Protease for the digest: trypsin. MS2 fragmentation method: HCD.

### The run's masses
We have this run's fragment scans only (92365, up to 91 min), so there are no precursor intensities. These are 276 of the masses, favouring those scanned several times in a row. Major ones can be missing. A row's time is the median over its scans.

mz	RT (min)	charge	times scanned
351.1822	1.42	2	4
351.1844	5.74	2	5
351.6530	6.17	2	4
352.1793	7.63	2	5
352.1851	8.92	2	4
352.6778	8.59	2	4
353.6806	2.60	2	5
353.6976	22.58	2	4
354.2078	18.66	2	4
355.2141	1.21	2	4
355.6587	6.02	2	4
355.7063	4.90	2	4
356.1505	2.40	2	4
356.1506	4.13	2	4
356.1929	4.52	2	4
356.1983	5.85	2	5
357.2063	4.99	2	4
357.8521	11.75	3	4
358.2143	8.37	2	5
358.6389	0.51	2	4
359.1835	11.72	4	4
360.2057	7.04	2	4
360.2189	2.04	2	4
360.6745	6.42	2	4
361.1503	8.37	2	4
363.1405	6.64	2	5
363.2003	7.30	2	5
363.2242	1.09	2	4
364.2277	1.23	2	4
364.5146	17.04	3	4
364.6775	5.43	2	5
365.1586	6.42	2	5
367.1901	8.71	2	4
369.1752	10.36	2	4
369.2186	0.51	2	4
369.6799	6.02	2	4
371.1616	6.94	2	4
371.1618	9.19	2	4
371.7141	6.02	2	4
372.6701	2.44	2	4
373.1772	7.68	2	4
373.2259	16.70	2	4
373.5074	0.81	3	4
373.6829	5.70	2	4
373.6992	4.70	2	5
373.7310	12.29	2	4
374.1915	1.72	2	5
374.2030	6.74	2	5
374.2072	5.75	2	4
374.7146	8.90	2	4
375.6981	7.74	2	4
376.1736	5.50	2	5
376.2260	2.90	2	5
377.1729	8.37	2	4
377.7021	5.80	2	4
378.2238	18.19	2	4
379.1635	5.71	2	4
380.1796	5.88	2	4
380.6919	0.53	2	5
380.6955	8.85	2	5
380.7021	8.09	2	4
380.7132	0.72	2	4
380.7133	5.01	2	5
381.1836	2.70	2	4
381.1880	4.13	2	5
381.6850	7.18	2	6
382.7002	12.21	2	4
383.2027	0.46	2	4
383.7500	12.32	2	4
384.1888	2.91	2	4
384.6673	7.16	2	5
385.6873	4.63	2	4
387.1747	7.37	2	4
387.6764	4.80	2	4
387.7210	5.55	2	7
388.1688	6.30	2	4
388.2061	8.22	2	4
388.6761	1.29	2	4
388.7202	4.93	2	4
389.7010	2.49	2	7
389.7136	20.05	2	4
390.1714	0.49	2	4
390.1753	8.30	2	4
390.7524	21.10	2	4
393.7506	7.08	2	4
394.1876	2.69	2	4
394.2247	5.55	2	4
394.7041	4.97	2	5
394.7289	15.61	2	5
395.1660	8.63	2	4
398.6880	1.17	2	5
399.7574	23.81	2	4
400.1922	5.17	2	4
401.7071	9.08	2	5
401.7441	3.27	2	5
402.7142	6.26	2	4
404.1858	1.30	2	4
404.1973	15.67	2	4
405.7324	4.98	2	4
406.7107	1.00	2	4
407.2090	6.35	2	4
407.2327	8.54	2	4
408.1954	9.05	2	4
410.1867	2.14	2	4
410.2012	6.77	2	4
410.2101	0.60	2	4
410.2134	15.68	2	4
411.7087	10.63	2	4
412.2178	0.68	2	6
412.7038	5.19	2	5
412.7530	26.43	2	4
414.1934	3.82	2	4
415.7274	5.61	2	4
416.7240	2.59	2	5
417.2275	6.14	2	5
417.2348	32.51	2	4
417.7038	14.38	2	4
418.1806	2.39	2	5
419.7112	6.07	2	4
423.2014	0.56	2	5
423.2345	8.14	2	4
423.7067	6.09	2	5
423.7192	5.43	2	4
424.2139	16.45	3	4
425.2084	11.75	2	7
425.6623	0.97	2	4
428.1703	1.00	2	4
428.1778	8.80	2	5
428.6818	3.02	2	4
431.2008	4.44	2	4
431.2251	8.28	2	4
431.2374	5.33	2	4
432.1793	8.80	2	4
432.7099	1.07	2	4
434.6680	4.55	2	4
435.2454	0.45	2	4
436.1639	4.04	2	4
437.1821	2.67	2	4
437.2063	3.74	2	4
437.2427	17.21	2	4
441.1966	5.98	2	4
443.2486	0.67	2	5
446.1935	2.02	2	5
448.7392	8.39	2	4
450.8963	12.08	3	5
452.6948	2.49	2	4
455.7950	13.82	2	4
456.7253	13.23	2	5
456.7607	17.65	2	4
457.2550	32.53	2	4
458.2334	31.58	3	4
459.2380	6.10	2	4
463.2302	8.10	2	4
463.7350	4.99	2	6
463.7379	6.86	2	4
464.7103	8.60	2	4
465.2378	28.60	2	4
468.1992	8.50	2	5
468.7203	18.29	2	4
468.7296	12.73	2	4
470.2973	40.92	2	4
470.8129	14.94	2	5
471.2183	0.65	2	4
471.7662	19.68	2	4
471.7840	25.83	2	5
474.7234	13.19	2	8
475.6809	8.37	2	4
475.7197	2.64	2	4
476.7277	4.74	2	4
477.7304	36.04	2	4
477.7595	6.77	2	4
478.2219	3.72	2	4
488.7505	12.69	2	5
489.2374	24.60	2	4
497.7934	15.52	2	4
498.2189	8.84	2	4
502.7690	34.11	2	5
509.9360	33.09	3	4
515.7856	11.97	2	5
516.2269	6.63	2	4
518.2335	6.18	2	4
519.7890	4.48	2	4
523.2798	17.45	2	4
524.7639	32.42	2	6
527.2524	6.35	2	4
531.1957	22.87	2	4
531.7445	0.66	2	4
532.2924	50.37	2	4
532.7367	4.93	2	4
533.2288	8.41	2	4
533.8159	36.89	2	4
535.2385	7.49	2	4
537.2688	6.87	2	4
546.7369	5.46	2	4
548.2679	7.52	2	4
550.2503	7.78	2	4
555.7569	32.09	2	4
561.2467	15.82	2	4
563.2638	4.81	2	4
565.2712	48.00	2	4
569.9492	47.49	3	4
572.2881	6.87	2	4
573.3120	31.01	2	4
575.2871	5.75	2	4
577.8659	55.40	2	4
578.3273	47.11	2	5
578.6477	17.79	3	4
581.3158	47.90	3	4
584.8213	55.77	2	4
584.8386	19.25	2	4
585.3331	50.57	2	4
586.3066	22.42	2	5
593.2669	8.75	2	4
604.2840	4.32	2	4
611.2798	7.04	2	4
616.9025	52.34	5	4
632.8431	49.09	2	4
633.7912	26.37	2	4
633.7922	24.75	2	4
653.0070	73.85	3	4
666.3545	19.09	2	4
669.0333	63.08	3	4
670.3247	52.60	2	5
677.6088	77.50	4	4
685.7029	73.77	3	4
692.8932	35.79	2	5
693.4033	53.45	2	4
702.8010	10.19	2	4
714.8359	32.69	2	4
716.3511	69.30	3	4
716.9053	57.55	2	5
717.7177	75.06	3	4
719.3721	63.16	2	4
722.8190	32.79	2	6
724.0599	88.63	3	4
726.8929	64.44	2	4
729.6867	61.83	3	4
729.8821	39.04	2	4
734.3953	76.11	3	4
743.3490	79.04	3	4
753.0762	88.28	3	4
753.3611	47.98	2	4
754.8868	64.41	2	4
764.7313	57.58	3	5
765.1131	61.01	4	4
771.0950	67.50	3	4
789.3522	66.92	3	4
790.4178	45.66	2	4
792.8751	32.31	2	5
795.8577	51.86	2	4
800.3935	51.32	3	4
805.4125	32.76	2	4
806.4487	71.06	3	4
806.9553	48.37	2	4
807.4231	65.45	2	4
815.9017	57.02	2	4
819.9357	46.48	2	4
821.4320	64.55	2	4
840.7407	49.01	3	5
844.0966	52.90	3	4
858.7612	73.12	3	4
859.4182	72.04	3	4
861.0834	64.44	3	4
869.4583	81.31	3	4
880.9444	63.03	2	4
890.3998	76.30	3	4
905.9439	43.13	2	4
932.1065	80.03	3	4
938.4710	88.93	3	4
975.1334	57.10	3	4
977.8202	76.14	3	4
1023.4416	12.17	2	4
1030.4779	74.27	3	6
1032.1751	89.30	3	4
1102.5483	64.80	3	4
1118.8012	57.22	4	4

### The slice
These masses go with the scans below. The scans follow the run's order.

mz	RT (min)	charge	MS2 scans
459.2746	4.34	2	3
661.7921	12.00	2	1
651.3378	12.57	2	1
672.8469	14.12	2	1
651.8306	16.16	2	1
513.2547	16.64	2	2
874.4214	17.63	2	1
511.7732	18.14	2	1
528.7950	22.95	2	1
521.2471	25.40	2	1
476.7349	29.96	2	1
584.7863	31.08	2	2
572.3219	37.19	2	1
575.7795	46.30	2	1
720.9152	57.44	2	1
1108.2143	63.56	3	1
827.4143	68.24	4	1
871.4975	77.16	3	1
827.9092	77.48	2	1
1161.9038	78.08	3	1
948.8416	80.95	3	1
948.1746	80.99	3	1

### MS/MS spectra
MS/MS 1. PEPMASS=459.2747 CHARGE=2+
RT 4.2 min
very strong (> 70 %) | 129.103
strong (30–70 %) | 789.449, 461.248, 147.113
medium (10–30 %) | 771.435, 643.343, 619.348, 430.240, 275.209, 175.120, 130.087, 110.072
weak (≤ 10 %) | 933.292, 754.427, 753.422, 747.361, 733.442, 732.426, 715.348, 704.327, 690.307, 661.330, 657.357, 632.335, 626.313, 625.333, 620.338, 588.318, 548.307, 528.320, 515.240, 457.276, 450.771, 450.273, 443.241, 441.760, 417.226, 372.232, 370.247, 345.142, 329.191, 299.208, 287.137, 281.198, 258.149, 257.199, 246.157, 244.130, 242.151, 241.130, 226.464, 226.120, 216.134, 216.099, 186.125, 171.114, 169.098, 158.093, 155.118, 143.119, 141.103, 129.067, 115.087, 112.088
What it could be:
1. KGLASADKK	0.99
Matched peaks: [(129.103, "y1-H2O"), (130.087, "y1-NH3"), (143.119, "internal GL-CO"), (147.113, "y1"), (169.098, "b2-NH3"), (171.114, "internal GL"), (186.125, "b2"), (216.134, "internal DK-CO"), (242.151, "internal GLA"), (244.130, "internal DK"), (257.199, "y2-H2O"), (275.209, "y2"), (281.198, "b3-H2O"), (299.208, "b3"), (345.142, "internal ASAD"), (370.247, "b4"), (450.273, "precursor-H2O^2+"), (457.276, "b5"), (528.320, "b6"), (548.307, "y5"), (619.348, "y6"), (625.333, "b7-H2O"), (626.313, "b7-NH3"), (643.343, "b7"), (732.426, "y7"), (753.422, "b8-H2O"), (771.435, "b8"), (789.449, "y8")]

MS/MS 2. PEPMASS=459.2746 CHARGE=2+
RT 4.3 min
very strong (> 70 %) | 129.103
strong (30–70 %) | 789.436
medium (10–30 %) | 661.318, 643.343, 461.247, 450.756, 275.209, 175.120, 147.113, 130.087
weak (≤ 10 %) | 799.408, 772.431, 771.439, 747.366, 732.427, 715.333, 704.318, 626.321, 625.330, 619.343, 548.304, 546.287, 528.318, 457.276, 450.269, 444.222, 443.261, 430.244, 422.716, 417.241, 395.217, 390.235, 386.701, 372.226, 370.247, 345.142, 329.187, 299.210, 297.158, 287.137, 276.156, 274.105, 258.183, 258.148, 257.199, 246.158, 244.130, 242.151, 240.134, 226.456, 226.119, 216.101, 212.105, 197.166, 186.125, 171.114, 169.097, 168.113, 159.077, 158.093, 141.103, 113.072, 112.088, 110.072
Same precursor as scan 1 and at about the same time. Recurring here: scan 1's b6, b7, b8, y1, y2, y5, y6 and y7.
What it could be:
1. KGLASADKK	0.99
Matched peaks: [(129.103, "y1-H2O"), (130.087, "y1-NH3"), (147.113, "y1"), (159.077, "internal AS"), (168.113, "b2-H2O"), (169.097, "b2-NH3"), (171.114, "internal GL"), (186.125, "b2"), (242.151, "internal GLA"), (244.130, "internal DK"), (257.199, "y2-H2O"), (258.183, "y2-NH3"), (274.105, "internal SAD"), (275.209, "y2"), (299.210, "b3"), (345.142, "internal ASAD"), (370.247, "b4"), (372.226, "y3-H2O"), (390.235, "y3"), (443.261, "y4-H2O"), (450.269, "precursor-H2O^2+"), (450.756, "precursor-NH3^2+"), (457.276, "b5"), (528.318, "b6"), (548.304, "y5"), (619.343, "y6"), (625.330, "b7-H2O"), (626.321, "b7-NH3"), (643.343, "b7"), (732.427, "y7"), (771.439, "b8"), (772.431, "y8-NH3")]

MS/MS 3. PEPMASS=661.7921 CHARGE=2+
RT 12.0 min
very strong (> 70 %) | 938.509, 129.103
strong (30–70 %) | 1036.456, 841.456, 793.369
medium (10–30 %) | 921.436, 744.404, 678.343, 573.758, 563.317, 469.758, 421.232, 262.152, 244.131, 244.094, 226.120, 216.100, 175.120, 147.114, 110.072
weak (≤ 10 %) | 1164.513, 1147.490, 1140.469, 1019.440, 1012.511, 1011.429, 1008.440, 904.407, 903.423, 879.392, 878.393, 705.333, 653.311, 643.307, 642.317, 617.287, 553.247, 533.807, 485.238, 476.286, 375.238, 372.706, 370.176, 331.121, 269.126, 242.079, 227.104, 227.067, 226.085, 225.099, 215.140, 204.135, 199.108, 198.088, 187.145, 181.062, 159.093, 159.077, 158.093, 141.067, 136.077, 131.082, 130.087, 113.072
What it could be:
1. ASQDQDDSTLSR	0.99
Matched peaks: [(131.082, "a2"), (141.067, "b2-H2O"), (158.093, "y1-NH3"), (159.077, "b2"), (175.120, "y1"), (262.152, "y2"), (269.126, "b3-H2O"), (375.238, "y3"), (476.286, "y4"), (563.317, "y5"), (573.758, "y10-H2O^2+"), (678.343, "y6"), (793.369, "y7"), (903.423, "y8-H2O"), (904.407, "y8-NH3"), (921.436, "y8"), (1019.440, "y9-NH3"), (1036.456, "y9"), (1147.490, "y10-NH3"), (1164.513, "y10")]

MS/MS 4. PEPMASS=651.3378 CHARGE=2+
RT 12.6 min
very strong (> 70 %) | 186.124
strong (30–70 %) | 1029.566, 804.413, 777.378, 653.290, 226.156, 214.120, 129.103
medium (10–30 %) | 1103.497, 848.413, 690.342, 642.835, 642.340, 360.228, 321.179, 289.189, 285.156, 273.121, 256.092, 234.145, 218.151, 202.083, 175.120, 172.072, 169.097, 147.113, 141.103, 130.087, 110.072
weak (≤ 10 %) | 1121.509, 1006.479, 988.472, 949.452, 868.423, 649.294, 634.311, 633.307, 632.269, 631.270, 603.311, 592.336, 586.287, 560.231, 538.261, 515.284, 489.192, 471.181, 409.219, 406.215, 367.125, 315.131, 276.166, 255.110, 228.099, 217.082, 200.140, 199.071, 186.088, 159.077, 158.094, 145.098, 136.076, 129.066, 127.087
What it could be:
1. NGTPKPDASISSK	0.99
Matched peaks: [(129.103, "y1-H2O"), (130.087, "y1-NH3"), (147.113, "y1"), (172.072, "b2"), (234.145, "y2"), (255.110, "b3-H2O"), (256.092, "b3-NH3"), (273.121, "b3"), (321.179, "y3"), (515.284, "y10^2+"), (592.336, "y6"), (642.340, "precursor-H2O^2+"), (642.835, "precursor-NH3^2+"), (690.342, "y7-NH3"), (804.413, "y8"), (868.423, "b9"), (1029.566, "y10")]

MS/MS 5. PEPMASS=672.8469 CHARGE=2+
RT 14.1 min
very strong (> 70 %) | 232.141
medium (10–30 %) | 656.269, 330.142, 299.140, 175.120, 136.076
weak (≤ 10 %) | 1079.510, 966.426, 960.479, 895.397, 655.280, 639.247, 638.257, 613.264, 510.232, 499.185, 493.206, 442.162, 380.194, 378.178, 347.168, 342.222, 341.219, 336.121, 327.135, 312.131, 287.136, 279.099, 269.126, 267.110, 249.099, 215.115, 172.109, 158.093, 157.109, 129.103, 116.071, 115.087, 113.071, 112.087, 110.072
What it could be:
1. LRDPQTSGDSIR	0.60
2. something else	0.40
Matched peaks: [(112.087, "imm. R-NH3"), (157.109, "y1-H2O"), (158.093, "y1-NH3"), (175.120, "y1"), (960.479, "y9")]
Looks chimeric with: EHIAAYGEGNER, 2+, precursor 673.31. Ions: b2 267.110, b3 380.194, y8 895.397, y9 966.426, y10 1079.510

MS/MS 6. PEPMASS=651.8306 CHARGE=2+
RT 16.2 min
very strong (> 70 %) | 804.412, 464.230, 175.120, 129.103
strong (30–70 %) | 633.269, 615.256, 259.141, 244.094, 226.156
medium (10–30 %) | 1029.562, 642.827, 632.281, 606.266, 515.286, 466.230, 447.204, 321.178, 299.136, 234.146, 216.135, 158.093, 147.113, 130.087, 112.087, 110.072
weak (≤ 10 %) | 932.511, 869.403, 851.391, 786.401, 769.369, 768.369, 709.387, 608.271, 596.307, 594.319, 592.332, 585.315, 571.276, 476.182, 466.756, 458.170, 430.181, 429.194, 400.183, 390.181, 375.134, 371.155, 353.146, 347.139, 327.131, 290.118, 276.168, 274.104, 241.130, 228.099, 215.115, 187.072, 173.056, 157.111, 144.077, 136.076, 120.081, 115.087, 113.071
Relative to scan 4, the neutral mass is about 0.99 Da heavier. Shared peaks include that scan's y1, y2, y3, y6, y8, y10 and y10^2+. Shifted by that mass: that scan's b2 to 173.056, b3 to 274.104, b9 to 869.403.
What it could be:
1. N(+0.98)GTPKPDASISSK	0.99
Matched peaks: [(129.103, "y1-H2O"), (130.087, "y1-NH3"), (147.113, "y1"), (173.056, "b2"), (216.135, "y2-H2O"), (234.146, "y2"), (274.104, "b3"), (321.178, "y3"), (353.146, "b4-H2O"), (371.155, "b4"), (466.756, "y9^2+"), (515.286, "y10^2+"), (571.276, "internal PDASIS"), (585.315, "y12-H2O^2+"), (592.332, "y6"), (594.319, "y12^2+"), (596.307, "b6"), (642.827, "precursor-H2O^2+"), (786.401, "y8-H2O"), (804.412, "y8"), (851.391, "b9-H2O"), (869.403, "b9"), (932.511, "y9"), (1029.562, "y10")]

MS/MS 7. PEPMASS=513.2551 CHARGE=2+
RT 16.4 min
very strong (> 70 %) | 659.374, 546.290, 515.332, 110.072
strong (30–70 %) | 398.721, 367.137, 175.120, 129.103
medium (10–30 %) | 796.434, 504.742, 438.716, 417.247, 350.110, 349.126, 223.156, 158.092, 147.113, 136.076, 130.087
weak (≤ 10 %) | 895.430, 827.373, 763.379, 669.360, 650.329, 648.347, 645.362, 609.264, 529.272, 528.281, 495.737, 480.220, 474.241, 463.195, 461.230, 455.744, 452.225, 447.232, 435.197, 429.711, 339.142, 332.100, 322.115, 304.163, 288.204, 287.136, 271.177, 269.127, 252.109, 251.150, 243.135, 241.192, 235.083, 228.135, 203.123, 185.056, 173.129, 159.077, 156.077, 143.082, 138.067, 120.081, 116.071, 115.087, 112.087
What it could be:
1. DNHIELER	0.99
Matched peaks: [(110.072, "imm. H"), (112.087, "imm. R-NH3"), (158.092, "y1-NH3"), (175.120, "y1"), (223.156, "internal HI-CO"), (243.135, "internal IE"), (251.150, "internal HI"), (252.109, "internal NH"), (287.136, "y2-NH3"), (304.163, "y2"), (339.142, "a3"), (349.126, "b3-H2O"), (350.110, "b3-NH3"), (367.137, "b3"), (398.721, "y6^2+"), (417.247, "y3"), (447.232, "y7-NH3^2+"), (452.225, "a4"), (455.744, "y7^2+"), (463.195, "b4-NH3"), (480.220, "b4"), (504.742, "precursor-NH3^2+"), (528.281, "y4-H2O"), (546.290, "y4"), (609.264, "b5"), (659.374, "y5"), (796.434, "y6")]

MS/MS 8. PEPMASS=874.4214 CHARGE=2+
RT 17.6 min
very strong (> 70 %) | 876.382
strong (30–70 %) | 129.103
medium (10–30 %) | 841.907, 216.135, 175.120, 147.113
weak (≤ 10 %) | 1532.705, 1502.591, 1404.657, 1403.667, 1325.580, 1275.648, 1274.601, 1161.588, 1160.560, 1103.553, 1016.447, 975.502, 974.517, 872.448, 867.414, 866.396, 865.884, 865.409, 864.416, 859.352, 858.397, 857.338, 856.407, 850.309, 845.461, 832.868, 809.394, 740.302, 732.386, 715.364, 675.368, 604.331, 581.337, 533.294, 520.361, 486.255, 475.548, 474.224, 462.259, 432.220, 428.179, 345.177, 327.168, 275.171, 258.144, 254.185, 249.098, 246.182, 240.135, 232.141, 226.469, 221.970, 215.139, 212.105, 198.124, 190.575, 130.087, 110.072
What it could be:
1. SKEENGEELQAASEVK	0.99
Matched peaks: [(129.103, "y1-H2O"), (130.087, "y1-NH3"), (147.113, "y1"), (198.124, "b2-H2O"), (216.135, "b2"), (246.182, "y2"), (327.168, "b3-H2O"), (345.177, "b3"), (462.259, "y4"), (474.224, "b4"), (533.294, "y5"), (604.331, "y6"), (715.364, "y7-NH3"), (732.386, "y7"), (845.461, "y8"), (865.409, "precursor-H2O^2+"), (974.517, "y9"), (1016.447, "b9"), (1103.553, "y10"), (1160.560, "y11"), (1274.601, "y12"), (1403.667, "y13"), (1532.705, "y14")]

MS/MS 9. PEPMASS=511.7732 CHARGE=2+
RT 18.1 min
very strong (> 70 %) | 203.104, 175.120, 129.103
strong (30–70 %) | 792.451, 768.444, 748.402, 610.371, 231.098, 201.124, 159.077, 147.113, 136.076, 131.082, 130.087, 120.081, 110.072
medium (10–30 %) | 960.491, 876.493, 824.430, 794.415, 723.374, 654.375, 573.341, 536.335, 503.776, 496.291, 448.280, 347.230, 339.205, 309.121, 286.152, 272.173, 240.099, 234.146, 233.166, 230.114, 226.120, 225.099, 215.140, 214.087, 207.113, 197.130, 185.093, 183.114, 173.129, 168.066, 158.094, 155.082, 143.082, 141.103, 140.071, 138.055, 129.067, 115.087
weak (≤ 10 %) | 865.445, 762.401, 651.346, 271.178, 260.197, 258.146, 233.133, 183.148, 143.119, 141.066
What it could be:
1. TEGSSITLSK	0.99
Matched peaks: [(129.103, "y1-H2O"), (130.087, "y1-NH3"), (147.113, "y1"), (203.104, "a2"), (231.098, "b2"), (234.146, "y2"), (347.230, "y3"), (448.280, "y4"), (792.451, "y8")]
Looks chimeric with: SAAASSMSALK, 2+, precursor 512.26. Ions: b2 159.077, b3 230.114, y2 260.197, y7 723.374, y8 794.415, y9 865.445

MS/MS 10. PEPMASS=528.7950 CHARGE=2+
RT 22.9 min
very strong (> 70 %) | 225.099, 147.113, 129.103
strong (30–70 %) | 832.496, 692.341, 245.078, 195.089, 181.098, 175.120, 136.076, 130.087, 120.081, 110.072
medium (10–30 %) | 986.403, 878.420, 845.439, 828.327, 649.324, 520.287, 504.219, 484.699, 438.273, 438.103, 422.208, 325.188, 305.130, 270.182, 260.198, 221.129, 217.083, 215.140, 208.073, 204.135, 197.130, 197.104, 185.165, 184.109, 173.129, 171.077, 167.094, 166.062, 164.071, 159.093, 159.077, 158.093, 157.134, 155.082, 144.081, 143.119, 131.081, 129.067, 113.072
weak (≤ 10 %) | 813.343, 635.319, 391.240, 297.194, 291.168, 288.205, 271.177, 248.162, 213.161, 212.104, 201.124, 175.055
What it could be:
1. SHPGGLLFTK	0.90
Matched peaks: [(110.072, "imm. H"), (120.081, "imm. F"), (129.103, "y1-H2O"), (130.087, "y1-NH3"), (147.113, "y1"), (197.104, "a2"), (212.104, "internal PGG"), (225.099, "b2"), (248.162, "y2"), (325.188, "internal PGGL"), (438.273, "internal PGGLL"), (520.287, "precursor-NH3^2+"), (832.496, "y8")]

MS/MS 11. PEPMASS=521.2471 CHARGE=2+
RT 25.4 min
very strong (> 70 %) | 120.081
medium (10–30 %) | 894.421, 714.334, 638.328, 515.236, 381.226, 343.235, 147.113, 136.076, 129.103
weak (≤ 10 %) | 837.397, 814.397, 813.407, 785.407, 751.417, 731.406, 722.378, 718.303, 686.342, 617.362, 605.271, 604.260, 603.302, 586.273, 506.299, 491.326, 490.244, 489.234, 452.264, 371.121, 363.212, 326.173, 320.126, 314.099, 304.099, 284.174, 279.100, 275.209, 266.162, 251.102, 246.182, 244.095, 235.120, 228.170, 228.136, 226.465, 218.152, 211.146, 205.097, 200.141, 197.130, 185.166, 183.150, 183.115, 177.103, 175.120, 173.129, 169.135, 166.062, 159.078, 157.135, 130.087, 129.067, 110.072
What it could be:
1. FGDSEYPVK	0.99
Matched peaks: [(120.081, "imm. F"), (129.103, "y1-H2O"), (130.087, "y1-NH3"), (136.076, "imm. Y"), (147.113, "y1"), (169.135, "internal PV-CO"), (177.103, "a2"), (197.130, "internal PV"), (205.097, "b2"), (228.170, "y2-H2O"), (246.182, "y2"), (320.126, "b3"), (343.235, "y3"), (489.234, "internal EYPV"), (506.299, "y4"), (722.378, "y6"), (837.397, "y7"), (894.421, "y8")]
Looks chimeric with: RGWDAQVLGEAPHK, 3+, precursor 521.94. Ions: y2 284.174, y3 381.226, y4 452.264, b4 515.236, b5 586.273, y6 638.328, b6 714.334, y7 751.417, b7 813.407

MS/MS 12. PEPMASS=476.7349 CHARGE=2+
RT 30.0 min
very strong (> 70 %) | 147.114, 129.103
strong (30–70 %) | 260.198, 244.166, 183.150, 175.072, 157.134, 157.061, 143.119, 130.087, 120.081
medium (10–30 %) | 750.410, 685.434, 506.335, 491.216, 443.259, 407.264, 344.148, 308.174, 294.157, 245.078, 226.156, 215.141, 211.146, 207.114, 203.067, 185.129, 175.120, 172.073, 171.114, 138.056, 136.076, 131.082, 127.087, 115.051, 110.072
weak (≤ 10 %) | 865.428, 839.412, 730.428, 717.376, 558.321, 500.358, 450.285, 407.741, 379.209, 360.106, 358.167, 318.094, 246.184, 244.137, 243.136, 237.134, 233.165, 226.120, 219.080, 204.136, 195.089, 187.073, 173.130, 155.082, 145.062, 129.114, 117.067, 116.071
What it could be:
1. SDDEVFIK	0.99
Matched peaks: [(120.081, "imm. F"), (129.103, "y1-H2O"), (130.087, "y1-NH3"), (147.114, "y1"), (175.072, "a2"), (203.067, "b2"), (260.198, "y2"), (318.094, "b3"), (344.148, "internal DEV"), (360.106, "internal DDE"), (407.264, "y3"), (491.216, "internal DEVF"), (506.335, "y4"), (750.410, "y6"), (865.428, "y7")]

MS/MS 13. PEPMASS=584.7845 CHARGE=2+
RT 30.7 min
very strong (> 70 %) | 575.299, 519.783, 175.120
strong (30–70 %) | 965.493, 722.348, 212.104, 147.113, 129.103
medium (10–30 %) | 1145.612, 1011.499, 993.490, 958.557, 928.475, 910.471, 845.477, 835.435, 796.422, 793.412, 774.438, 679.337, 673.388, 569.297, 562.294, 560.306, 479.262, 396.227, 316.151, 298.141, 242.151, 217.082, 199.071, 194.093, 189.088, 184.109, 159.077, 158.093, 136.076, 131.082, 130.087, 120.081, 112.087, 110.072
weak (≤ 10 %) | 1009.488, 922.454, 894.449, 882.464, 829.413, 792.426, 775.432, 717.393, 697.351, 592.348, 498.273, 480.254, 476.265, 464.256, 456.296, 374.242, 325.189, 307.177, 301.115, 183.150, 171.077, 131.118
What it could be:
1. SASESLESVMK picked at isotope +1	0.85
2. something else	0.15
Matched peaks: [(129.103, "y1-H2O"), (130.087, "y1-NH3"), (131.082, "a2"), (147.113, "y1"), (159.077, "b2"), (464.256, "y4"), (793.412, "y7"), (922.454, "y8"), (1009.488, "y9")]

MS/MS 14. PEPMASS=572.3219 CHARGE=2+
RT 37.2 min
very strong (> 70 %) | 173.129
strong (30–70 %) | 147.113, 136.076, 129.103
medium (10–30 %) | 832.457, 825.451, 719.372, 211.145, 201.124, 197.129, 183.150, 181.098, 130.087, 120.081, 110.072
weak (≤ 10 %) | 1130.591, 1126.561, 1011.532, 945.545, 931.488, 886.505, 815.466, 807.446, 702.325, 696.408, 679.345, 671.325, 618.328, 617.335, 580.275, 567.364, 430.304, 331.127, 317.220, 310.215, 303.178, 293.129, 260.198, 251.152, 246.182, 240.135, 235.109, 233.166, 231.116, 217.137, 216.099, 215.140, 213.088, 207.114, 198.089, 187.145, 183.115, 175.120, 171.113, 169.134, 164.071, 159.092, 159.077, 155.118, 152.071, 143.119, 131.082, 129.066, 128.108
What it could be:
1. ASVANGLEAALK	0.90
Matched peaks: [(129.103, "y1-H2O"), (130.087, "y1-NH3"), (131.082, "a2"), (147.113, "y1"), (159.077, "b2"), (240.135, "b3-H2O"), (260.198, "y2"), (815.466, "y8"), (886.505, "y9")]

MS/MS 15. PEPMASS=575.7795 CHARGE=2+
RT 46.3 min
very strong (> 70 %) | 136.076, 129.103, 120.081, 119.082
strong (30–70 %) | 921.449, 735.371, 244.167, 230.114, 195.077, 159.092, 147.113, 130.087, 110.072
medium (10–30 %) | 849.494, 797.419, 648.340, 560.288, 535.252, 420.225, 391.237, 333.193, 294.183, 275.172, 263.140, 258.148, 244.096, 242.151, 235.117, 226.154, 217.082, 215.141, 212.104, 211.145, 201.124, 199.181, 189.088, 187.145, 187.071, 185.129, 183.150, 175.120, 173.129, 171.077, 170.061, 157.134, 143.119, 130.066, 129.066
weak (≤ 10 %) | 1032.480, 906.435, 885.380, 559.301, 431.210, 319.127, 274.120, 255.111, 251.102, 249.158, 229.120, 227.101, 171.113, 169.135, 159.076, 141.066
What it could be:
1. TQWSLDSWK	0.99
Matched peaks: [(129.103, "y1-H2O"), (130.087, "y1-NH3"), (147.113, "y1"), (159.092, "imm. W"), (212.104, "b2-H2O"), (230.114, "b2"), (333.193, "y2"), (420.225, "y3"), (535.252, "y4"), (648.340, "y5"), (735.371, "y6"), (921.449, "y7"), (1032.480, "y8-NH3")]

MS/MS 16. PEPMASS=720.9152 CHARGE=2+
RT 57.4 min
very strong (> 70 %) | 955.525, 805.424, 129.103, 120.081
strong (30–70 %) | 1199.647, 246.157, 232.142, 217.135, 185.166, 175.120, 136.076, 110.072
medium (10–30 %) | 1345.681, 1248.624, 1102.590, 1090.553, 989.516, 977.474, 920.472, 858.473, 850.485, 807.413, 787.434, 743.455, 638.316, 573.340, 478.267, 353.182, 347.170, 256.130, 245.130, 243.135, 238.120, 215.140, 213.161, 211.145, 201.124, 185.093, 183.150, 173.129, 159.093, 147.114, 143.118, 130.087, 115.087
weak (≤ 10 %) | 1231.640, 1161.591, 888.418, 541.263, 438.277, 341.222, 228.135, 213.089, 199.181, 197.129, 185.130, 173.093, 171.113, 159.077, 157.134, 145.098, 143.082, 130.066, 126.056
What it could be:
1. KLPFPDGILIN(+0.98)GR	0.99
Matched peaks: [(120.081, "imm. F"), (175.120, "y1"), (232.142, "y2"), (347.170, "y3"), (478.267, "y9^2+"), (573.340, "y5"), (850.485, "b8-H2O"), (858.473, "y8"), (955.525, "y9"), (1102.590, "y10"), (1199.647, "y11")]

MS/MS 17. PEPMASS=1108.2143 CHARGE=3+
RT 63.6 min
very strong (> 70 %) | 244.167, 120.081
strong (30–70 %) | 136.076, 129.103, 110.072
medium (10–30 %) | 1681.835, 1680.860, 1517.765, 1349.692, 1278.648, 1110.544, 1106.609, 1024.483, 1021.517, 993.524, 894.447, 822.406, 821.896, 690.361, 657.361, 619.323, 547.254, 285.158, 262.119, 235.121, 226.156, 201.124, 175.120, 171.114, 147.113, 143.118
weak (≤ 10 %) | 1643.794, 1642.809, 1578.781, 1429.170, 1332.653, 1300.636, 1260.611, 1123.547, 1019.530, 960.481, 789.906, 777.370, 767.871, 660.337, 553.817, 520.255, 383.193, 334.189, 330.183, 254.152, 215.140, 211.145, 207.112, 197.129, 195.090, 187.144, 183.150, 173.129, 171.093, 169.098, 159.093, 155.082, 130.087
What it could be:
1. GINFDLPHVIGDAPAYPGVEHVGGDM(+15.99)FASVPK	0.99
Matched peaks: [(110.072, "imm. H"), (120.081, "imm. F"), (129.103, "y1-H2O"), (130.087, "y1-NH3"), (136.076, "imm. Y"), (143.118, "a2"), (147.113, "y1"), (155.082, "internal PG"), (169.098, "internal AP"), (171.114, "b2"), (183.150, "internal LP-CO"), (197.129, "internal VP"), (211.145, "internal LP"), (226.156, "y2-H2O"), (235.121, "internal PH"), (244.167, "y2"), (254.152, "internal PGV"), (262.119, "internal NF"), (285.158, "b3"), (334.189, "internal PHV"), (383.193, "internal PGVE"), (520.255, "internal PGVEH"), (547.254, "b5"), (553.817, "b10^2+"), (619.323, "internal PHVIGD"), (660.337, "b6"), (789.906, "y16-CH4SO^2+"), (821.896, "y16^2+"), (894.447, "b8"), (960.481, "y10-CH4SO"), (993.524, "b9"), (1024.483, "y10"), (1106.609, "b10"), (1123.547, "y11"), (1260.611, "y12"), (1278.648, "b12"), (1332.653, "b13-NH3"), (1349.692, "b13"), (1517.765, "b15"), (1642.809, "y16"), (1680.860, "b16")]

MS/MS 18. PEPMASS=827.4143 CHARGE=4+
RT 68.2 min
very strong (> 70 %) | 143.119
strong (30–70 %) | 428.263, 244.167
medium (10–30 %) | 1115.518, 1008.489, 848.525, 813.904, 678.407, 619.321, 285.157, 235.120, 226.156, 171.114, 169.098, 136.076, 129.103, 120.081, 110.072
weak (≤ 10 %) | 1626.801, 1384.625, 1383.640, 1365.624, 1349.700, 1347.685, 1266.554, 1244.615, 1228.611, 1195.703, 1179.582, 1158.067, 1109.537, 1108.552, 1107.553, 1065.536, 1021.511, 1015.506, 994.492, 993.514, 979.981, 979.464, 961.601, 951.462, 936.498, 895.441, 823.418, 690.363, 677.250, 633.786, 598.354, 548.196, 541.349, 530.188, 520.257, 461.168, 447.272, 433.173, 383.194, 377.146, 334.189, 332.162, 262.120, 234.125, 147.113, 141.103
Compared with scan 17, the neutral mass is about 15.99 Da lighter. Shared peaks include that scan's b2, b3, b9, b13, y1 and y2. Moved by the same mass, divided by the ion's charge: scan 17's y10 to 1008.489, y11 to 1107.553, y12 to 1244.615, y16 to 1626.801, y16^2+ to 813.904.
What it could be:
1. GINFDLPHVIGDAPAYPGVEHVGGDMFASVPK	0.90
Matched peaks: [(110.072, "imm. H"), (120.081, "imm. F"), (129.103, "y1-H2O"), (136.076, "imm. Y"), (141.103, "internal AP-CO"), (143.119, "a2"), (147.113, "y1"), (169.098, "internal AP"), (171.114, "b2"), (226.156, "y2-H2O"), (234.125, "internal NF-CO"), (235.120, "internal PH"), (244.167, "y2"), (262.120, "internal NF"), (285.157, "b3"), (332.162, "internal PAY"), (334.189, "internal PHV"), (377.146, "internal NFD"), (383.194, "internal PGVE"), (447.272, "internal LPHV"), (520.257, "internal PGVEH"), (619.321, "internal PHVIGD"), (813.904, "y16^2+"), (895.441, "y17^2+"), (951.462, "y9"), (993.514, "b9"), (1008.489, "y10"), (1107.553, "y11"), (1108.552, "y11 M+1"), (1244.615, "y12"), (1349.700, "b13"), (1626.801, "y16")]

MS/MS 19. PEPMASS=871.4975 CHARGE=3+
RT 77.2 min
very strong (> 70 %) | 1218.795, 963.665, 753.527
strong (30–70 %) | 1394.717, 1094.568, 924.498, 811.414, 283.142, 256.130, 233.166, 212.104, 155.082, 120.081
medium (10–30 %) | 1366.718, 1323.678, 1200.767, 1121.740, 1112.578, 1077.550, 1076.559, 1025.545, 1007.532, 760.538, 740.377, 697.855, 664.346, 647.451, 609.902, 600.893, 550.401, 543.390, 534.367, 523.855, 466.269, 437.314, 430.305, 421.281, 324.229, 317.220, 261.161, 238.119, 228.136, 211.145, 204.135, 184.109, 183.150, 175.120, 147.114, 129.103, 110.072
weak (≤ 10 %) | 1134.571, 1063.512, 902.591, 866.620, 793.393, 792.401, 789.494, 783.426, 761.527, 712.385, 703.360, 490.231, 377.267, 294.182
What it could be:
1. FINDLHALTSPNAPGTPLPLILLGK	0.75
2. something else	0.25
Matched peaks: [(110.072, "imm. H"), (120.081, "imm. F"), (129.103, "y1-H2O"), (147.114, "y1"), (155.082, "internal PG"), (183.150, "internal PL-CO"), (184.109, "internal PN-CO"), (204.135, "y2"), (211.145, "internal PL"), (212.104, "internal PN"), (228.136, "internal IN"), (233.166, "a2"), (238.119, "internal PGT-H2O"), (256.130, "internal PGT"), (261.161, "b2"), (283.142, "internal PNA"), (317.220, "y3"), (324.229, "internal LPL"), (377.267, "y7^2+"), (421.281, "internal PLPL"), (430.305, "y4"), (437.314, "internal LPLI"), (466.269, "internal PGTPL"), (490.231, "b4"), (523.855, "y10-H2O^2+"), (534.367, "internal PLPLI"), (543.390, "y5"), (550.401, "internal PLILL"), (600.893, "y12-H2O^2+"), (609.902, "y12^2+"), (647.451, "internal PLPLIL"), (697.855, "b13^2+"), (712.385, "a6"), (740.377, "b6"), (753.527, "y7"), (811.414, "b7"), (866.620, "y8"), (924.498, "b8"), (963.665, "y9"), (1007.532, "b9-H2O"), (1025.545, "b9"), (1094.568, "b10-H2O"), (1112.578, "b10"), (1121.740, "y11"), (1200.767, "y12-H2O"), (1218.795, "y12"), (1323.678, "b12"), (1366.718, "a13"), (1394.717, "b13")]

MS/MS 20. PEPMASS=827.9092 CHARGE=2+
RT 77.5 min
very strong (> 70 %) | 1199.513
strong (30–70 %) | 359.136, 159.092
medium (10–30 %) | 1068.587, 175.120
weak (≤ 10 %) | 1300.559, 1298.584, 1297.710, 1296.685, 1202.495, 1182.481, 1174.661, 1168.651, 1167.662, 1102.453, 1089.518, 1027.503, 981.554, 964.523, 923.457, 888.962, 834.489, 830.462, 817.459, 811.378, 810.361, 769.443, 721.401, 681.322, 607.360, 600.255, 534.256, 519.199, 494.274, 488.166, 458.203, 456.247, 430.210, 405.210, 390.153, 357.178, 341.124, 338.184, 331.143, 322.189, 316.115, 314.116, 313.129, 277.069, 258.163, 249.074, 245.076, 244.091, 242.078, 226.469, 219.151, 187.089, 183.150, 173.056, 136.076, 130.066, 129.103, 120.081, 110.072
What it could be:
1. DGADEVSFLNITAFR	0.99
Matched peaks: [(120.081, "imm. F"), (173.056, "b2"), (175.120, "y1"), (244.091, "b3"), (316.115, "internal ADE"), (322.189, "y2"), (488.166, "b5"), (494.274, "y4"), (607.360, "y5"), (721.401, "y6"), (817.459, "y7-NH3"), (834.489, "y7"), (964.523, "y8-NH3"), (981.554, "y8"), (1068.587, "y9"), (1167.662, "y10")]

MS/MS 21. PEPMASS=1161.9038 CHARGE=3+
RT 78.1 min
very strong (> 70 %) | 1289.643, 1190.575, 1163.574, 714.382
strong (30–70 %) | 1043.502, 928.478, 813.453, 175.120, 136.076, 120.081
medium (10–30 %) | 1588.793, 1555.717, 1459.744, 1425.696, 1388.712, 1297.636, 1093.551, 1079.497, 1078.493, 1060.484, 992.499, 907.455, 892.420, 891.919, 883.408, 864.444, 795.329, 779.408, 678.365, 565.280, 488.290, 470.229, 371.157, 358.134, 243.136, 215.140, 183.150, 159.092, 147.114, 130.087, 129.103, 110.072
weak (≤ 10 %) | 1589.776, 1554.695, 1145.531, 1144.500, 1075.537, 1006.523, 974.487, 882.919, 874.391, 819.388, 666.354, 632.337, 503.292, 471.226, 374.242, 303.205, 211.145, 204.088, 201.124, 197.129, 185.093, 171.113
What it could be:
1. ELQGHIWQTGFQNNELEAVVFDDVPEALER	0.99
Matched peaks: [(110.072, "imm. H"), (120.081, "imm. F"), (159.092, "imm. W"), (171.113, "internal AV"), (175.120, "y1"), (197.129, "internal VP"), (215.140, "a2"), (243.136, "b2"), (471.226, "internal NNEL"), (488.290, "y4"), (565.280, "b5"), (678.365, "b6"), (714.382, "y6"), (813.453, "y7"), (864.444, "b7"), (882.919, "b15-H2O^2+"), (883.408, "b15-NH3^2+"), (891.919, "b15^2+"), (892.420, "b15^2+ M+1"), (907.455, "y16-NH3^2+"), (928.478, "y8"), (974.487, "b8-H2O"), (992.499, "b8"), (1043.502, "y9"), (1075.537, "b9-H2O"), (1093.551, "b9"), (1190.575, "y10"), (1289.643, "y11"), (1297.636, "b11"), (1388.712, "y12"), (1425.696, "b12"), (1459.744, "y13"), (1588.793, "y14")]

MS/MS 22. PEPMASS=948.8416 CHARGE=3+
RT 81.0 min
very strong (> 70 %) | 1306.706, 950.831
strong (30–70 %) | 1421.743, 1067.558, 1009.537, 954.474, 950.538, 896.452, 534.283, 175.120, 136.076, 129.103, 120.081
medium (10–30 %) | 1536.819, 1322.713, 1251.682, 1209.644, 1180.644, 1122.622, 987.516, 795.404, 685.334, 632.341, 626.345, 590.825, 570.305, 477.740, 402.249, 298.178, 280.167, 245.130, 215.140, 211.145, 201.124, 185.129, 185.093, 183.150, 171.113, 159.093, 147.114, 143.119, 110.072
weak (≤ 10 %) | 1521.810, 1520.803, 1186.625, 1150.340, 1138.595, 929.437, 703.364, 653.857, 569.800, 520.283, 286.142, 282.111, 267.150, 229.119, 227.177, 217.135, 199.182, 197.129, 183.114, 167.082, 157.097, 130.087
What it could be:
1. GVYLHDPTALLAAVDPSLITYTEGAVR picked at isotope +2	0.99
Matched peaks: [(110.072, "imm. H"), (129.103, "a2"), (136.076, "imm. Y"), (143.119, "internal AV-CO"), (157.097, "b2"), (167.082, "internal PS-H2O"), (171.113, "internal AV"), (175.120, "y1"), (183.114, "internal SL-H2O"), (185.093, "internal PS"), (185.129, "internal AL"), (197.129, "internal IT-H2O"), (199.182, "internal LL-CO"), (201.124, "internal SL"), (215.140, "internal IT"), (227.177, "internal LL"), (280.167, "internal PSL-H2O"), (286.142, "internal AVD"), (298.178, "internal PSL"), (402.249, "y4"), (477.740, "b9^2+"), (534.283, "b10^2+"), (570.305, "b5"), (590.825, "b11^2+"), (626.345, "b12^2+"), (632.341, "y6"), (653.857, "y12^2+"), (685.334, "b6"), (795.404, "y7"), (896.452, "y8"), (954.474, "b9"), (1009.537, "y9"), (1067.558, "b10"), (1122.622, "y10"), (1180.644, "b11"), (1209.644, "y11"), (1251.682, "b12"), (1306.706, "y12"), (1322.713, "b13"), (1421.743, "y13"), (1520.803, "y14"), (1521.810, "y14 M+1"), (1536.819, "b15")]

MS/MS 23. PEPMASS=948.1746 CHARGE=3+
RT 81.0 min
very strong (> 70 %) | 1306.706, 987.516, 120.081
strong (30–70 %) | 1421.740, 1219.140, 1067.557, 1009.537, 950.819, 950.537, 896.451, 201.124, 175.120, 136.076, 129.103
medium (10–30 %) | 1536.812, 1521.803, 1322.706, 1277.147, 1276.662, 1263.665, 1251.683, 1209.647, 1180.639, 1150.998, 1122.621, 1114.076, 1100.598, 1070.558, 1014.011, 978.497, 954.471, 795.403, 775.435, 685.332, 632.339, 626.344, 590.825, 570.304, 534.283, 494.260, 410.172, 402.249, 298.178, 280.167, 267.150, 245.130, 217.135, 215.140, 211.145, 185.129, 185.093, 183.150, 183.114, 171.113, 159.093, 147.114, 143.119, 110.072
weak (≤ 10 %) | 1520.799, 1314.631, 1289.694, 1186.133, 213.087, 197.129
What it could be:
1. GVYLHDPTALLAAVDPSLITYTEGAVR	0.99
Matched peaks: [(110.072, "imm. H"), (129.103, "a2"), (136.076, "imm. Y"), (143.119, "internal AV-CO"), (171.113, "internal AV"), (175.120, "y1"), (183.114, "internal SL-H2O"), (185.093, "internal PS"), (185.129, "internal AL"), (197.129, "internal IT-H2O"), (201.124, "internal SL"), (213.087, "internal DP"), (215.140, "internal IT"), (280.167, "internal PSL-H2O"), (298.178, "internal PSL"), (402.249, "y4"), (534.283, "b10^2+"), (570.304, "b5"), (590.825, "b11^2+"), (626.344, "b12^2+"), (632.339, "y6"), (685.332, "b6"), (795.403, "y7"), (896.451, "y8"), (954.471, "b9"), (1009.537, "y9"), (1067.557, "b10"), (1122.621, "y10"), (1180.639, "b11"), (1209.647, "y11"), (1251.683, "b12"), (1306.706, "y12"), (1322.706, "b13"), (1421.740, "y13"), (1520.799, "y14"), (1521.803, "y14 M+1"), (1536.812, "b15")]

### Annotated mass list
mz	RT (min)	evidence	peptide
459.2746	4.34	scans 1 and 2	KGLASADKK
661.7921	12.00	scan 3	ASQDQDDSTLSR
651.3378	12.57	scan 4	NGTPKPDASISSK
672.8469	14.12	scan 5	LRDPQTSGDSIR (uncertain)
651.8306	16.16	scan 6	N(+0.98)GTPKPDASISSK
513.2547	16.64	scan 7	DNHIELER
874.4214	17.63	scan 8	SKEENGEELQAASEVK
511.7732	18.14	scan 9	TEGSSITLSK
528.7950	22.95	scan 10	SHPGGLLFTK
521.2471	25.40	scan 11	FGDSEYPVK
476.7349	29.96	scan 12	SDDEVFIK
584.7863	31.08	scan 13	SASESLESVMK picked at isotope +1
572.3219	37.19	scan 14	ASVANGLEAALK
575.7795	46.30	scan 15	TQWSLDSWK
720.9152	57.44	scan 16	KLPFPDGILIN(+0.98)GR
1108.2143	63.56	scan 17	GINFDLPHVIGDAPAYPGVEHVGGDM(+15.99)FASVPK
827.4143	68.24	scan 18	GINFDLPHVIGDAPAYPGVEHVGGDMFASVPK
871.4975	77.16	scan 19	FINDLHALTSPNAPGTPLPLILLGK (uncertain)
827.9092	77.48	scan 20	DGADEVSFLNITAFR
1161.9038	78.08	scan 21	ELQGHIWQTGFQNNELEAVVFDDVPEALER
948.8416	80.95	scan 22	GVYLHDPTALLAAVDPSLITYTEGAVR picked at isotope +2
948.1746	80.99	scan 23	GVYLHDPTALLAAVDPSLITYTEGAVR